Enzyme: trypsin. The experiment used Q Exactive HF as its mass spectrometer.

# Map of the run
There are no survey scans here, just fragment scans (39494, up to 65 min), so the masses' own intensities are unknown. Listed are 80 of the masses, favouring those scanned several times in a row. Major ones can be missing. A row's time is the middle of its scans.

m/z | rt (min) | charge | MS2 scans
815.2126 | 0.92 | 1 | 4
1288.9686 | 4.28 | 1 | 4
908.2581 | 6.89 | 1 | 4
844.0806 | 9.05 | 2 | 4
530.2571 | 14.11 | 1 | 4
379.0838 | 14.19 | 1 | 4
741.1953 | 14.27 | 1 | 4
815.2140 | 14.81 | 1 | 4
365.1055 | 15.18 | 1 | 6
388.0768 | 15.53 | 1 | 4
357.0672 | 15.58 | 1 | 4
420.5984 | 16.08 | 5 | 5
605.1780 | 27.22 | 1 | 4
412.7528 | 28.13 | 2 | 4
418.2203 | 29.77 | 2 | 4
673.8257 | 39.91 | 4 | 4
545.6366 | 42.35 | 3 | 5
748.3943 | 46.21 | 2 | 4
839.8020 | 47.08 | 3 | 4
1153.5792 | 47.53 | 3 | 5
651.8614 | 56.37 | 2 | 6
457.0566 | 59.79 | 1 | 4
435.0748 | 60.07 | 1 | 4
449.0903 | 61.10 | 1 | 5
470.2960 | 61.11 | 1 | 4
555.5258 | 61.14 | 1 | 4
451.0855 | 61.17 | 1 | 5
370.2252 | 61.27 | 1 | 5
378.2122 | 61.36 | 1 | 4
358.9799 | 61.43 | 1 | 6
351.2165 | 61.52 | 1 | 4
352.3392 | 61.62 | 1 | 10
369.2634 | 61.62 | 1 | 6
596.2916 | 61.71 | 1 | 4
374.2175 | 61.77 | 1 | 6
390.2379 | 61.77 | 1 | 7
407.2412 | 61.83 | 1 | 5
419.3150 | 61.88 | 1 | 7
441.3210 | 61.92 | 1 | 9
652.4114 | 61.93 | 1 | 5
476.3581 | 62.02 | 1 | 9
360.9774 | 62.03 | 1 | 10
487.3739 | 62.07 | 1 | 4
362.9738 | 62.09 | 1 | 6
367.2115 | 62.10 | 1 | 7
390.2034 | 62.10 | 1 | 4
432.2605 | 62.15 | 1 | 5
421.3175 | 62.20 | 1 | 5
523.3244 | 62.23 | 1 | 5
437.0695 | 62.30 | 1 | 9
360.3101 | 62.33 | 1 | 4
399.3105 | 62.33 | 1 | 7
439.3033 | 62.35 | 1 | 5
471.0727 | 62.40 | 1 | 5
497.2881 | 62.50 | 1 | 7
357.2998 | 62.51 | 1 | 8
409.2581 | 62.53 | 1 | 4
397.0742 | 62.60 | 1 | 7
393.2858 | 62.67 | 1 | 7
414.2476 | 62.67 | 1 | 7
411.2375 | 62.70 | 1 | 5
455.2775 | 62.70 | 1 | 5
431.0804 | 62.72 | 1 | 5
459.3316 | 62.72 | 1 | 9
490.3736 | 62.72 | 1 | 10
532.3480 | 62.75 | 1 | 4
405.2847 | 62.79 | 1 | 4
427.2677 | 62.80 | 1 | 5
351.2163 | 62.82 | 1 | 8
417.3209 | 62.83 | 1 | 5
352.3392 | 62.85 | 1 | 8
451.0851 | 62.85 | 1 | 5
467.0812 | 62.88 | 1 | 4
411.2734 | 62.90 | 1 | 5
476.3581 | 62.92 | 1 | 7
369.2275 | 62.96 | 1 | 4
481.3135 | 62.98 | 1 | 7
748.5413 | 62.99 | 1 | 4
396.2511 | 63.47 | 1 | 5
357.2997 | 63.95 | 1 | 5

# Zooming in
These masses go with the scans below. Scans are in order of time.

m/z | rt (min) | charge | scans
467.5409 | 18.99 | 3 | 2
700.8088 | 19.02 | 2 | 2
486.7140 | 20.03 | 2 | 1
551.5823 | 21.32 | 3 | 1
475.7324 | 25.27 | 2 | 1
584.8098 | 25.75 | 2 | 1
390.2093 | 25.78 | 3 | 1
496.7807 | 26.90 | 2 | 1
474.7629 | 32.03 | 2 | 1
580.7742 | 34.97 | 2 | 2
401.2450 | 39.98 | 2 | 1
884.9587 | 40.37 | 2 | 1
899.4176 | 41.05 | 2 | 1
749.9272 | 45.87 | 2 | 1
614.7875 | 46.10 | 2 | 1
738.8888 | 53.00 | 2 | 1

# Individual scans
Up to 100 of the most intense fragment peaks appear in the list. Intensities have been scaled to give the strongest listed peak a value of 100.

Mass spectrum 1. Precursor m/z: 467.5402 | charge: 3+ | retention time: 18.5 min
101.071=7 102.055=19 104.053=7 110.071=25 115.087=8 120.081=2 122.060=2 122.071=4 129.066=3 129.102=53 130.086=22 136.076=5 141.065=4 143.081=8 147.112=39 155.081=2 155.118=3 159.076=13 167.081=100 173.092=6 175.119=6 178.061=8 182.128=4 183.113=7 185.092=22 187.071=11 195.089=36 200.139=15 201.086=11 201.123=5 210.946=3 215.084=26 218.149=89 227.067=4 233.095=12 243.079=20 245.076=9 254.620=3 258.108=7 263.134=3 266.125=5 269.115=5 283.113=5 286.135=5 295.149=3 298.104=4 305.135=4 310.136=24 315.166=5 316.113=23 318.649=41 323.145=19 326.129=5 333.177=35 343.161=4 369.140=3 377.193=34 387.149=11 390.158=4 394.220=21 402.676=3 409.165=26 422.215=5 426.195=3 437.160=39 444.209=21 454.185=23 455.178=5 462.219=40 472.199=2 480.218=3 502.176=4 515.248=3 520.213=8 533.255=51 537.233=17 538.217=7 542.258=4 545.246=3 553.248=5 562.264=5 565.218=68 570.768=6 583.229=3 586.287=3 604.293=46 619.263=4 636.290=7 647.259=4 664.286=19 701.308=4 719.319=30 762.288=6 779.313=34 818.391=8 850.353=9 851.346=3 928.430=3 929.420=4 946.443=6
Best hit: EMGHQVDAAEDAK - 0.99
Fragment ions:
mz,ion
218.149,y2
565.218,b5-H2O
129.102,y1-H2O
533.255,y5
604.293,y6
462.219,y4
147.112,y1
437.160,b4-H2O
195.089,GH internal
333.177,y3
779.313,b7-H2O
719.319,y7
110.071,Imm-H
316.113,AED internal
454.185,MGHQ internal
130.086,y1-NH3
444.209,y4-H2O
243.079,b2-H2O
323.145,GHQ internal
102.055,a1
664.286,b6-H2O
200.139,y2-H2O
159.076,DA-CO internal
233.095,a2
387.149,DAAE internal
201.086,AE internal
187.071,DA internal
245.076,ED internal
850.353,b8-H2O
143.081,AA internal
818.391,y8
115.087,AA-CO internal
636.290,y12++
101.071,Imm-Q
104.053,Imm-M
258.108,DAA internal
173.092,AE-CO internal
570.768,y11++
946.443,y9
266.125,HQ internal
326.129,MGH internal
422.215,GHQV internal
315.166,y3-H2O
201.123,y2-NH3
283.113,b5-H2O++
929.420,y9-NH3
390.158,b7-H2O++
701.308,y7-H2O
298.104,AED-H2O internal
227.067,ED-H2O internal
542.258,y10++
343.161,QVD internal
480.218,HQVD internal
586.287,y6-H2O
583.229,b5
928.430,y9-H2O
515.248,y5-H2O

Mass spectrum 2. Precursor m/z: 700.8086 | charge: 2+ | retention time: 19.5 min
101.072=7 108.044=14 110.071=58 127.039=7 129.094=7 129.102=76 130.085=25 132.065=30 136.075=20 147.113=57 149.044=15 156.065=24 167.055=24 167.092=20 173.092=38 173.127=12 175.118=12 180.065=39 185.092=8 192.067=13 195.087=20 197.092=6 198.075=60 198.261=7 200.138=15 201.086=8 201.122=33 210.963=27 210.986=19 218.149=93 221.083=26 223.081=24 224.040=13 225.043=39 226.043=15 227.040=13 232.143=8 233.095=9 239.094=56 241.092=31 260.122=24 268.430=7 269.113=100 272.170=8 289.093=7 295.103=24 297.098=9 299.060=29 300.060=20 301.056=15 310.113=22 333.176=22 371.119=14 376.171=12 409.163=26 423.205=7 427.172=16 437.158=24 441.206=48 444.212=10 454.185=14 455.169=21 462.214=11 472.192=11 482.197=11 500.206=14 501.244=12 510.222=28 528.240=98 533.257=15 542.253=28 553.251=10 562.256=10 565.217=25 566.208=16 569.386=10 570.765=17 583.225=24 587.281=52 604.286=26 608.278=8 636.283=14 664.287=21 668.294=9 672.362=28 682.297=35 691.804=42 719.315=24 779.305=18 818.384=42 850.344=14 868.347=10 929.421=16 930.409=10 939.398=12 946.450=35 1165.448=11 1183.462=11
Same neutral mass as scan 1, at another charge. Shared peaks include scan 1's y5, y6, y7, y8, y9, y10++, y11++ and y12++.
Best hit: EMGHQVDAAEDAK - 0.99
Fragment ions:
mz,ion
218.149,y2
129.102,y1-H2O
110.071,Imm-H
147.113,y1
691.804,prec-H2O++
818.384,y8
682.297,b6
946.450,y9
201.122,y2-NH3
542.253,y10++
604.286,y6
130.085,y1-NH3
565.217,b5-H2O
437.158,b4-H2O
583.225,b5
719.315,y7
333.176,y3
455.169,b4
664.287,b6-H2O
779.305,b7-H2O
570.765,y11++
427.172,a4
566.208,b5-NH3
929.421,y9-NH3
533.257,y5
200.138,y2-H2O
454.185,MGHQ internal
850.344,b8-H2O
636.283,y12++
939.398,b9
1165.448,b11-H2O
462.214,y4
1183.462,b11
868.347,b8
562.256,y11-NH3++
444.212,y4-H2O
233.095,a2
101.072,Imm-Q

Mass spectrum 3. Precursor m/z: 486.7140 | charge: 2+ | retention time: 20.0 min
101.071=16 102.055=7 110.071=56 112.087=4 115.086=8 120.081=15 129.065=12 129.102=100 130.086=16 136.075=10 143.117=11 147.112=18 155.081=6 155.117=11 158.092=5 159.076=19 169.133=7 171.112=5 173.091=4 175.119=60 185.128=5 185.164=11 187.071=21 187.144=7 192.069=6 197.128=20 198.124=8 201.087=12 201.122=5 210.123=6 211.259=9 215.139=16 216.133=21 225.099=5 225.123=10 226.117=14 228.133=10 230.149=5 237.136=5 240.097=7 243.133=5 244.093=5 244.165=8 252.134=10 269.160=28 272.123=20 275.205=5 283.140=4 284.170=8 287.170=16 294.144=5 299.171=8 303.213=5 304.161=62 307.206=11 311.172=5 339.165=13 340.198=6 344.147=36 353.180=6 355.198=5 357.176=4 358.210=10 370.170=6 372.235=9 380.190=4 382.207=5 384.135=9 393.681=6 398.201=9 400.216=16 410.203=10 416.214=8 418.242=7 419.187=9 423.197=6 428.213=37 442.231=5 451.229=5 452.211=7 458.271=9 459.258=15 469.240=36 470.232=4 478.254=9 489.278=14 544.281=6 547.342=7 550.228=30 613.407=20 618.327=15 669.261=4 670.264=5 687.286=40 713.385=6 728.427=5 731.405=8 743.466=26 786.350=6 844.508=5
Best hit: DAVHMDER - 0.99
Fragment ions:
mz,ion
304.161,y2
175.119,y1
110.071,Imm-H
687.286,y5
344.147,y5++
550.228,y4
187.071,b2
159.076,a2
419.187,y3
384.135,HMD internal
102.055,Imm-E
393.681,y6++
423.197,b4
786.350,y6
158.092,y1-NH3
670.264,y5-NH3
669.261,b6
112.087,Imm-R-NH3

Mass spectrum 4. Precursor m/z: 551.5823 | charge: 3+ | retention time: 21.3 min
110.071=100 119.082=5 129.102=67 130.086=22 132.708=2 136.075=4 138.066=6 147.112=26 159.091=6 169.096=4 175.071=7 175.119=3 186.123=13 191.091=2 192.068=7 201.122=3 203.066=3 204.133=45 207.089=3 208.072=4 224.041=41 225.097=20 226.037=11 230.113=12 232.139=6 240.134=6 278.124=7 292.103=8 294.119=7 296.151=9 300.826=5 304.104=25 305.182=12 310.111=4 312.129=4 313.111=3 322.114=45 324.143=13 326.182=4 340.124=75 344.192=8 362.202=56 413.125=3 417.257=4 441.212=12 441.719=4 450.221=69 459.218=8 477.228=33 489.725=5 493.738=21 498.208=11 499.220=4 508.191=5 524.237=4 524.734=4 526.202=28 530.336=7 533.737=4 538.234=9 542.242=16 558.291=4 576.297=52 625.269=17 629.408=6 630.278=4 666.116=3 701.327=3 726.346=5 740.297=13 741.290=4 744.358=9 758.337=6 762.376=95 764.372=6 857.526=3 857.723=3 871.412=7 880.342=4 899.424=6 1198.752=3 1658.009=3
Best hit: no confident match
Part of the spectrum fits: DSHWVDGTGK (2+, m/z 551.25): y1 147.112, b2 203.066, y2 204.133, y3 305.182, b3 340.124, y4 362.202, y5 477.228, b4 526.202, y6 576.297, b5 625.269, b6 740.297, y7 762.376

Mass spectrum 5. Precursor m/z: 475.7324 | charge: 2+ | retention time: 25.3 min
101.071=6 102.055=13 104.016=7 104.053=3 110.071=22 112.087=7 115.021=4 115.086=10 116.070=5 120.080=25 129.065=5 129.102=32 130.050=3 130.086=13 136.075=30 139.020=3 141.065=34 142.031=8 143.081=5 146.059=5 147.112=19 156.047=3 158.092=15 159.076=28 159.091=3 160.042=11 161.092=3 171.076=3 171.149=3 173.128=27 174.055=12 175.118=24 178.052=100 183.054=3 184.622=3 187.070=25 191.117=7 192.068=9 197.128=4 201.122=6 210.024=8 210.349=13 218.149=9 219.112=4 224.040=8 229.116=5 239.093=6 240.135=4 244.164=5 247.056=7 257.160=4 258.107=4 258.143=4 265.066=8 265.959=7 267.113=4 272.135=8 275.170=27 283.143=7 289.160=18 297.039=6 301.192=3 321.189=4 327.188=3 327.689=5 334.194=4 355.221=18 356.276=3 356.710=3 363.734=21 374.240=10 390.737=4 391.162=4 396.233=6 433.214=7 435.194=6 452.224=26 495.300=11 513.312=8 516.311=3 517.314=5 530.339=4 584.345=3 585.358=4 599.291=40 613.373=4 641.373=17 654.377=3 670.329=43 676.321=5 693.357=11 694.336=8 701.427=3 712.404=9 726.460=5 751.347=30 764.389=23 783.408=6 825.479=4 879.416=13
Best hit: none found
Part of the spectrum fits: RKVEQIAFYGGR (3+, m/z 475.27): y1 175.118, y3 289.160, y4 452.224, b4 513.312, y5 599.291, b5 641.373, y6 670.329

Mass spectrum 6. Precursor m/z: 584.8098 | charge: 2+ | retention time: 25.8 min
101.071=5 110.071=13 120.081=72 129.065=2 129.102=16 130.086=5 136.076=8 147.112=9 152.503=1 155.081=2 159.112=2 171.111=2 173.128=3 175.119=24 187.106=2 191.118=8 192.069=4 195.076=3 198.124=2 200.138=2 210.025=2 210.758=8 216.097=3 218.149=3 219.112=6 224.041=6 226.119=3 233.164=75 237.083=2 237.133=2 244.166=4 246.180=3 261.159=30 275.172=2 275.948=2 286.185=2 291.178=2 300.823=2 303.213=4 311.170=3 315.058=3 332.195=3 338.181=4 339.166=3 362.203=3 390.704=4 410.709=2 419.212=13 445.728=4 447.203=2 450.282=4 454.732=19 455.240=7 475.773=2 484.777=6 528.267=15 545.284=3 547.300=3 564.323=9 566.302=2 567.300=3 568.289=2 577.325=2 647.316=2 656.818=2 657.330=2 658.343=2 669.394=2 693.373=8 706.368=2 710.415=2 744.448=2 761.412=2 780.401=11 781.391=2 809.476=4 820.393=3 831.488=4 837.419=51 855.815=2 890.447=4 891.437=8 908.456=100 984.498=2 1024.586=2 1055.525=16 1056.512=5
Best hit: LFAGSENFKR - 0.99
Fragment ions:
mz,ion
908.456,y8
233.164,a2
120.081,Imm-F
837.419,y7
261.159,b2
175.119,y1
454.732,y8++
1055.525,y9
528.267,y9++
419.212,y7++
780.401,y6
564.323,y4
191.118,FA-CO internal
891.437,y8-NH3
693.373,y5
219.112,FA internal
101.071,AG-CO internal
445.728,y8-H2O++
303.213,y2
338.181,y5-H2O++
450.282,y3
890.447,y8-H2O
390.704,y6++
332.195,b3
216.097,AGS internal
547.300,y4-NH3
820.393,y7-NH3
129.065,AG internal
286.185,y2-NH3

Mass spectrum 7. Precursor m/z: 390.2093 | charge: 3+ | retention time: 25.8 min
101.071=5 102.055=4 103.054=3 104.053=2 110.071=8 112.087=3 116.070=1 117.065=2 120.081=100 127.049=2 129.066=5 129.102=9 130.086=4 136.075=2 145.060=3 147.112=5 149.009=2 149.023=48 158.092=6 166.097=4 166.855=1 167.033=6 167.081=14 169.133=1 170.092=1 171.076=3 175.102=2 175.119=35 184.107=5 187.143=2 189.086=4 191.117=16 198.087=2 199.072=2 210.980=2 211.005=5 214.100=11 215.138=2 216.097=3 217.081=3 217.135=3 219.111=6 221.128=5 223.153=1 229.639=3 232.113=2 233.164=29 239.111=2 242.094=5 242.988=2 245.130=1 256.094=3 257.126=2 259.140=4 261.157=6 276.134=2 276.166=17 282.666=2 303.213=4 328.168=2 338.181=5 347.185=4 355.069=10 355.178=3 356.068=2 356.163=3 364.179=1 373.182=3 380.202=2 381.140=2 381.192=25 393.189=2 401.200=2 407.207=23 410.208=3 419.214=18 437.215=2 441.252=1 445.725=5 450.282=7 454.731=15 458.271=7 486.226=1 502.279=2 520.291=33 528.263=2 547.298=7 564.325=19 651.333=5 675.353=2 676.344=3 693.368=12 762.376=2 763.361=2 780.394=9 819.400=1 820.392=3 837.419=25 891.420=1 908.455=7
The same neutral mass as scan 6, in a different charge state and at about the same time. The peaks in common include scan 6's y4, y5, y6, y7, y7++, y8, y8++ and y9++.
Best hit: LFAGSENFKR - 0.99
Fragment ions:
mz,ion
120.081,Imm-F
175.119,y1
233.164,a2
837.419,y7
564.325,y4
419.214,y7++
191.117,FA-CO internal
454.731,y8++
693.368,y5
780.394,y6
450.282,y3
547.298,y4-NH3
908.455,y8
219.111,FA internal
158.092,y1-NH3
261.157,b2
129.066,AG internal
338.181,y5-H2O++
445.725,y8-H2O++
101.071,AG-CO internal
303.213,y2
347.185,y5++
102.055,Imm-E
189.086,SE-CO internal
410.208,y7-H2O++
112.087,Imm-R-NH3
820.392,y7-NH3
676.344,y5-NH3
217.081,SE internal
145.060,GS internal
216.097,AGS internal
276.134,FAG internal
282.666,y4++
675.353,y5-H2O
198.087,AGS-H2O internal
528.263,y9++
199.072,SE-H2O internal
117.065,GS-CO internal
127.049,GS-H2O internal

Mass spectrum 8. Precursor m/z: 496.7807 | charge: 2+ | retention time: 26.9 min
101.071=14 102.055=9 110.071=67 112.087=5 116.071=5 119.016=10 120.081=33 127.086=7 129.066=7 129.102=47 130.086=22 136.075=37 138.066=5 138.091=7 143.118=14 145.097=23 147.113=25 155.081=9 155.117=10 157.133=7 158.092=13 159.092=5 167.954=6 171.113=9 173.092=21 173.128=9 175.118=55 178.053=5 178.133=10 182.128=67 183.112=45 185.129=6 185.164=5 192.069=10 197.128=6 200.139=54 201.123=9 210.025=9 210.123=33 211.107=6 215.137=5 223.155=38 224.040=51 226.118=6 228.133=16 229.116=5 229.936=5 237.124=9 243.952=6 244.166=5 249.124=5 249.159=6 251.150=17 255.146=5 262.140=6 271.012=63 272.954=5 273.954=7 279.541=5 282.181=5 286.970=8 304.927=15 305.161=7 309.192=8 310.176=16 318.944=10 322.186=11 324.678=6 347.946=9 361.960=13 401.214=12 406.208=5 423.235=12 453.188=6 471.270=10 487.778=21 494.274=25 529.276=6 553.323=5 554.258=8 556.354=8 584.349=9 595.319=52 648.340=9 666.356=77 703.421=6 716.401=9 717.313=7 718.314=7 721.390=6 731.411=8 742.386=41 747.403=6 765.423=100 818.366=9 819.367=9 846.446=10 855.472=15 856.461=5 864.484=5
Best hit: QVVATATFR - 0.99
Fragment ions:
mz,ion
765.423,y7
666.356,y6
175.118,y1
200.139,a2
595.319,y5
120.081,Imm-F
210.123,b2-H2O
494.274,y4
487.778,prec-H2O++
310.176,b3-NH3
228.133,b2
101.071,a1
158.092,y1-NH3
423.235,y3
322.186,y2
648.340,y6-H2O
309.192,b3-H2O
305.161,y2-NH3
211.107,b2-NH3
324.678,y6-H2O++
864.484,y8
112.087,Imm-R-NH3
406.208,y3-NH3

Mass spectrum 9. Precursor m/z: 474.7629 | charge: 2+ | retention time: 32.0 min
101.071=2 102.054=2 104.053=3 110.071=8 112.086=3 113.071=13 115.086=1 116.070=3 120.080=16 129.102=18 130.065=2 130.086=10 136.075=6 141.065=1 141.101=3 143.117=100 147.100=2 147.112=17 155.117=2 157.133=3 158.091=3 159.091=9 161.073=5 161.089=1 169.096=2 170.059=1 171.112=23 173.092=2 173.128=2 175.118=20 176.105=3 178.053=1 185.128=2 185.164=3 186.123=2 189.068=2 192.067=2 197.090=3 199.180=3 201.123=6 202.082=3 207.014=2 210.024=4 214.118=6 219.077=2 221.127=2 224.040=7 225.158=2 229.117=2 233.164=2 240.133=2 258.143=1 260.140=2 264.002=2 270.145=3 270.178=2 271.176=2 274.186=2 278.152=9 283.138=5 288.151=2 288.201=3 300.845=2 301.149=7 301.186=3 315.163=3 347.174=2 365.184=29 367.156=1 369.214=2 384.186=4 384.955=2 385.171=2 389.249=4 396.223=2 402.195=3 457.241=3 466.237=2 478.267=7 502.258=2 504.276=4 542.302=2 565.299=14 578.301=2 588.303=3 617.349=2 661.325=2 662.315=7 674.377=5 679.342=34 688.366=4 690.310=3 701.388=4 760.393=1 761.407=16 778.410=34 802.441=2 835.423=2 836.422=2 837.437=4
Best hit: GIVNSISMK - 0.99
Fragment ions:
mz,ion
143.117,a2
778.410,y7
679.342,y6
365.184,y3
171.112,b2
129.102,y1-H2O
147.112,y1
565.299,y5
130.086,y1-NH3
278.152,y2
478.267,y4
662.315,y6-NH3
301.149,VNS internal
214.118,VN internal
201.123,SI internal
283.138,VNS-H2O internal
402.195,NSIS internal
315.163,NSI internal
202.082,NS internal
104.053,Imm-M
186.123,VN-CO internal
270.178,b3
173.128,SI-CO internal
661.325,y6-H2O
347.174,y3-H2O
260.140,y2-H2O
219.077,SM internal
760.393,y7-H2O

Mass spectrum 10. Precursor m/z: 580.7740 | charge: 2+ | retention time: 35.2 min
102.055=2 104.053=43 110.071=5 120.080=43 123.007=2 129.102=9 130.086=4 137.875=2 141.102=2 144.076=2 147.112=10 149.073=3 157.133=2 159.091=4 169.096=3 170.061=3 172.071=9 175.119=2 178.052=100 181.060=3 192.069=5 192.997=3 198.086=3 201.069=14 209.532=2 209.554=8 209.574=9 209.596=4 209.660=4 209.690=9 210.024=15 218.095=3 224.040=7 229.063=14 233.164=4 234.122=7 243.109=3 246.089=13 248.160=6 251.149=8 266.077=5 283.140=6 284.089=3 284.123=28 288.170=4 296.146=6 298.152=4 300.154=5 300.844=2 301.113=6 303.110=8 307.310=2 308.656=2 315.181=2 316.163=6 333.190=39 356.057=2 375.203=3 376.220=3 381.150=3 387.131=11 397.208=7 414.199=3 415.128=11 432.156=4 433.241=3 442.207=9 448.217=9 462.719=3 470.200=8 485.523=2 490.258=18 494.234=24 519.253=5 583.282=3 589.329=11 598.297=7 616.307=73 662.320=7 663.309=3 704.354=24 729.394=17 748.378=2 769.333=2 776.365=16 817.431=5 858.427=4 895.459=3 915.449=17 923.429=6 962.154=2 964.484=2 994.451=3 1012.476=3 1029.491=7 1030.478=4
Best hit: MNGELPADWK - 0.99
Fragment ions:
mz,ion
616.307,y5
104.053,Imm-M
333.190,y2
284.123,PAD internal
729.394,y6
915.449,y8
229.063,b2-NH3
246.089,b2
415.128,b4-NH3
147.112,y1
129.102,y1-H2O
448.217,y3
303.110,b3
470.200,PADW internal
1029.491,y9
598.297,y5-H2O
397.208,GELP internal
301.113,NGE internal
316.163,y2-NH3
519.253,y4
300.154,GEL internal
159.091,Imm-W
432.156,b4
130.086,y1-NH3
858.427,y7
1012.476,y9-NH3
414.199,NGEL internal
218.095,a2
315.181,y2-H2O
308.656,y5++
102.055,Imm-E
Probably mixed in: LHGGEPANFLDVGGGATK (3+, m/z 580.63): y2 248.160, b2 251.149, y4 376.220, y5 433.241, y6 490.258, b5 494.234, y7 589.329, b7 662.320, y8 704.354, b8 776.365, y9 817.431, b9 923.429

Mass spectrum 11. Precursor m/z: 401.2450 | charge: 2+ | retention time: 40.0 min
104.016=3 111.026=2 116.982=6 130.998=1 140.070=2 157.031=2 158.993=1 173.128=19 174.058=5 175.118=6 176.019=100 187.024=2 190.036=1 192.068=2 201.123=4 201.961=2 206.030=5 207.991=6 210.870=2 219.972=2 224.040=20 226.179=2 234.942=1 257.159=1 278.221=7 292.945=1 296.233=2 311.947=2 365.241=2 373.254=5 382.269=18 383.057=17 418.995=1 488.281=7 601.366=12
Best hit: SLLDVVR - 0.90
Fragment ions:
mz,ion
173.128,a2
601.366,y5
488.281,y4
175.118,y1
373.254,y3
201.123,b2
257.159,y2-NH3

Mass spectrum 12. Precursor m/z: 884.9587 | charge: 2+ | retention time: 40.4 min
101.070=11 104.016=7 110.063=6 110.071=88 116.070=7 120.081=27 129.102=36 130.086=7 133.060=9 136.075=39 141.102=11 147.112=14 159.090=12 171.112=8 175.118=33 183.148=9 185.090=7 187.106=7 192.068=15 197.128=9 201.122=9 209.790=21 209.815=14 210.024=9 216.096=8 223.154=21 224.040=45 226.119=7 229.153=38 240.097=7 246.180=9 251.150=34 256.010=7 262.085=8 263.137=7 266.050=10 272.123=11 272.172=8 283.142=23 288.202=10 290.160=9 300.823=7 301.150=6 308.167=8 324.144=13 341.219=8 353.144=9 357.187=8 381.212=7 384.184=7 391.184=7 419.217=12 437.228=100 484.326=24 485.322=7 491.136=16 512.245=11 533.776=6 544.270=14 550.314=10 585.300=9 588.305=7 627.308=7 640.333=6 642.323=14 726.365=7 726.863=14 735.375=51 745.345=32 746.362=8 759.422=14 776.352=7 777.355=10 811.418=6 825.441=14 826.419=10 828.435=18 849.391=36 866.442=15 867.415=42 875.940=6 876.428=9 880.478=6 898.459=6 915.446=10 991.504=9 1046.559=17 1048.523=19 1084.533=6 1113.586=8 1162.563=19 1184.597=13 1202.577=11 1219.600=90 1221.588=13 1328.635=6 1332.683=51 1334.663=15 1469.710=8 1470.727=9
Best hit: LWHLGNGYTNEPVLR - 0.99
Fragment ions:
mz,ion
437.228,b3
1219.600,y11
110.071,Imm-H
735.375,y13++
1332.683,y12
136.075,Imm-Y
175.118,y1
484.326,y4
1048.523,y9
1162.563,y10
828.435,y14++
726.863,y13-NH3++
159.090,Imm-W
419.217,b3-H2O
1202.577,y11-NH3
288.202,y2
550.314,b4
991.504,y8
272.172,a2
726.365,y13-H2O++
811.418,y7-NH3
875.940,prec-H2O++

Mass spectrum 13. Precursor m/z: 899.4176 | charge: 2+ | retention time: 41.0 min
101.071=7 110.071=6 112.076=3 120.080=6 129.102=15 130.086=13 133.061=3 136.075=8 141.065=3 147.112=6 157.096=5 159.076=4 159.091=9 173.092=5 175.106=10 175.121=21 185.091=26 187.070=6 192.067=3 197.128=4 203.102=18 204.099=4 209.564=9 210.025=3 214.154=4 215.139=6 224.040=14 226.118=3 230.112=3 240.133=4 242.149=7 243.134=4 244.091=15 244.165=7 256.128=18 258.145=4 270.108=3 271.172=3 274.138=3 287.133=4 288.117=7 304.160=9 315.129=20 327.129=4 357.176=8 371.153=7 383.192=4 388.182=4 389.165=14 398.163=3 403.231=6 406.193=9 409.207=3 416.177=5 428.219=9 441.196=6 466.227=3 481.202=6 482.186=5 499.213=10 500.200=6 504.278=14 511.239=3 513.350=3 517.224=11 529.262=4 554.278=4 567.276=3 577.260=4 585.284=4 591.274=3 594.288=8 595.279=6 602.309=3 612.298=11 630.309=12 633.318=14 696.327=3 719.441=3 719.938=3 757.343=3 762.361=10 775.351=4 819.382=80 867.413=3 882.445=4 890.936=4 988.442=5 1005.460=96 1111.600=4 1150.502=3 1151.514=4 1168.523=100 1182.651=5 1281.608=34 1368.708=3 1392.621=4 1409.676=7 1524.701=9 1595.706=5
Best hit: TTADQLYWGEETVER - 0.99
Fragment ions:
mz,ion
1168.523,y9
1005.460,y8
819.382,y7
1281.608,y10
185.091,b2-H2O
175.121,y1
315.129,ADQ internal
203.102,b2
256.128,b3-H2O
244.091,DQ internal
389.165,b4
504.278,y4
633.318,y5
630.309,b6
612.298,b6-H2O
517.224,b5
175.106,a2
762.361,y6
499.213,b5-H2O
159.091,Imm-W
1524.701,y12
304.160,y2
357.176,DQL internal
136.075,Imm-Y
101.071,Imm-Q
242.149,QL internal
288.117,TAD internal
371.153,b4-H2O
1409.676,y11
500.200,b5-NH3
403.231,y3
187.070,AD internal
416.177,TADQ internal
173.092,TA internal
988.442,y8-NH3
1151.514,y9-H2O isotope
287.133,y2-NH3
159.076,AD-CO internal
214.154,QL-CO internal
602.309,a6
270.108,TAD-H2O internal
1150.502,y9-H2O
274.138,b3
696.327,y11-H2O++

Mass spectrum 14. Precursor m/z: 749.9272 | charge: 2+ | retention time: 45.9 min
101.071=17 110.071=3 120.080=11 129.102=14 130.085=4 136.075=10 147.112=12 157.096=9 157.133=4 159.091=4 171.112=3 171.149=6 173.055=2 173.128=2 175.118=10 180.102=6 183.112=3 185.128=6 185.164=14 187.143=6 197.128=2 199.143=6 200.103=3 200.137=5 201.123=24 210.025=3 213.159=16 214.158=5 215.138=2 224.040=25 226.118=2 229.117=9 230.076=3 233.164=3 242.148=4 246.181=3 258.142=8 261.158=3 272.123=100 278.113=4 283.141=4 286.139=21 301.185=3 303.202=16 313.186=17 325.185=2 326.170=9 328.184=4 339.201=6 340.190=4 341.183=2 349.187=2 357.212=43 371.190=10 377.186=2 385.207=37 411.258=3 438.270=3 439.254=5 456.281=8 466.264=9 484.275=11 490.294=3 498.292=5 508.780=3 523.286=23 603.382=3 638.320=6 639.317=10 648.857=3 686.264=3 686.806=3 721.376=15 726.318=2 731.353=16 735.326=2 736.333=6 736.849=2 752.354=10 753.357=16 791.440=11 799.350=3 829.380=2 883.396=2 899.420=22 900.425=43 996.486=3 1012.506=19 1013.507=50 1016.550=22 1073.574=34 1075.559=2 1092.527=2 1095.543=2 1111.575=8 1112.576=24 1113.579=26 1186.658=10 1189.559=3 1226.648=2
Best hit: LAQLGPQGMLTTLR - 0.90
Fragment ions:
mz,ion
1073.574,y10
1016.550,y9
101.071,Imm-Q
313.186,b3
791.440,y7
175.118,y1
1186.658,y11
466.264,b5-NH3
185.128,b2
157.133,a2
490.294,y4
648.857,y12-H2O++
508.780,y9++
603.382,y5
Probably mixed in: VGDIVIFNDGYGVK (2+, m/z 748.39): y1 147.112, b2 157.096, y2 246.181, b3 272.123, y3 303.202, b4 385.207, b5 484.275, y5 523.286, y7 752.354, y8 899.420, y9 1012.506, y10 1111.575

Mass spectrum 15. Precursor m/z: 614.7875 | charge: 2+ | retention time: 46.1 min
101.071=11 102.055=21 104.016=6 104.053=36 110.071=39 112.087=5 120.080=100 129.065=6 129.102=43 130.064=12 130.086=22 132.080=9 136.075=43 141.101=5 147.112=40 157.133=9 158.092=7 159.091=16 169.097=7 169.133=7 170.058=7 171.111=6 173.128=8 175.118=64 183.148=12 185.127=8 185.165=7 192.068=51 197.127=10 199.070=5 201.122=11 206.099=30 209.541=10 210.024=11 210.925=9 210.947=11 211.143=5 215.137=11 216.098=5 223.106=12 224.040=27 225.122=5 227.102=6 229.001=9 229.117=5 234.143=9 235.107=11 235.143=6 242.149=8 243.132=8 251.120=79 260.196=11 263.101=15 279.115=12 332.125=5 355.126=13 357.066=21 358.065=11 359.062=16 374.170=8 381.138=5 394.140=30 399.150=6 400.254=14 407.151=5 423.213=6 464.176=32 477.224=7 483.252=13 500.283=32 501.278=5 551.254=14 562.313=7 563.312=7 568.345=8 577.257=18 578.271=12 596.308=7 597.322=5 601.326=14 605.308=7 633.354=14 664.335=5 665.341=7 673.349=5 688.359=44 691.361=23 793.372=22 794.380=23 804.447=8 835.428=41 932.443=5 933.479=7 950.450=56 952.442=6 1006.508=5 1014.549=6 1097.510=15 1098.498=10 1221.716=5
Best hit: MFDFSTPIDR - 0.99
Fragment ions:
mz,ion
120.080,Imm-F
251.120,a2
175.118,y1
950.450,y8
688.359,y6
835.428,y7
104.053,Imm-M
500.283,y4
394.140,b3
1097.510,y9
601.326,y5
483.252,y4-NH3
279.115,b2
158.092,y1-NH3
112.087,Imm-R-NH3
932.443,y8-H2O

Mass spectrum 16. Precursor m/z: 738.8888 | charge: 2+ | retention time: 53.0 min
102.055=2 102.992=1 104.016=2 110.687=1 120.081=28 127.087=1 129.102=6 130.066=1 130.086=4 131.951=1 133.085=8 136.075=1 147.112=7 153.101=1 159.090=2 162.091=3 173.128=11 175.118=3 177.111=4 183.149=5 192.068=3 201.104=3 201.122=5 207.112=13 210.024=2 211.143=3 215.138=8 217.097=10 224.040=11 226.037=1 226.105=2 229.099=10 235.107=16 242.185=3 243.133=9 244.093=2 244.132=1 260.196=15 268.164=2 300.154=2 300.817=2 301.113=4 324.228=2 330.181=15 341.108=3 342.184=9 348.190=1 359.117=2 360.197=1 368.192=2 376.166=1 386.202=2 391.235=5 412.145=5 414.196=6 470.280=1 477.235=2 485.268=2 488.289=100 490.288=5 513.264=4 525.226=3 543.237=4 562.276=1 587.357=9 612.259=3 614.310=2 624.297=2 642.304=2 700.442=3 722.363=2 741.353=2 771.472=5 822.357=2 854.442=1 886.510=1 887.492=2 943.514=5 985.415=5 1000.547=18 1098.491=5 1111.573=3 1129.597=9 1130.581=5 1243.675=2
Best hit: FSLEGGDALVPMLK - 0.99
Fragment ions:
mz,ion
488.289,y4
120.081,Imm-F
1000.547,y10
235.107,b2
260.196,y2
330.181,b3-H2O
207.112,a2
173.128,SL-CO internal
217.097,b2-H2O
229.099,PM internal
342.184,PML internal
243.133,LE internal
587.357,y5
1129.597,y11
215.138,LE-CO internal
147.112,y1
129.102,y1-H2O
771.472,y7
201.122,SL internal
391.235,y3
943.514,y9
130.086,y1-NH3
301.113,GGDA internal
1111.573,y11-H2O
242.185,y2-H2O
201.104,PM-CO internal
700.442,y6
477.235,b4
300.154,LEG internal
359.117,EGGD internal
244.093,EGG internal
102.055,Imm-E
348.190,b3
886.510,y8
470.280,y4-H2O

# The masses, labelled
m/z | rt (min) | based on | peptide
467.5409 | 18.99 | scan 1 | EMGHQVDAAEDAK
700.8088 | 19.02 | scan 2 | EMGHQVDAAEDAK
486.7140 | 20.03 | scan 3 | DAVHMDER
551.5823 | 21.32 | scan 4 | unknown
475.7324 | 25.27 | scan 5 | unknown
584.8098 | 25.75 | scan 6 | LFAGSENFKR
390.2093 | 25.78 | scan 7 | LFAGSENFKR
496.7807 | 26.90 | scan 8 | QVVATATFR
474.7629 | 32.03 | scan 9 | GIVNSISMK
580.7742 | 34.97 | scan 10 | MNGELPADWK
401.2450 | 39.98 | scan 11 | SLLDVVR
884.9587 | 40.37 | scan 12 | LWHLGNGYTNEPVLR
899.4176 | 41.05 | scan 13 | TTADQLYWGEETVER
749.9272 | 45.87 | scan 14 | LAQLGPQGMLTTLR
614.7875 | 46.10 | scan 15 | MFDFSTPIDR
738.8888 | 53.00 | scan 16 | FSLEGGDALVPMLK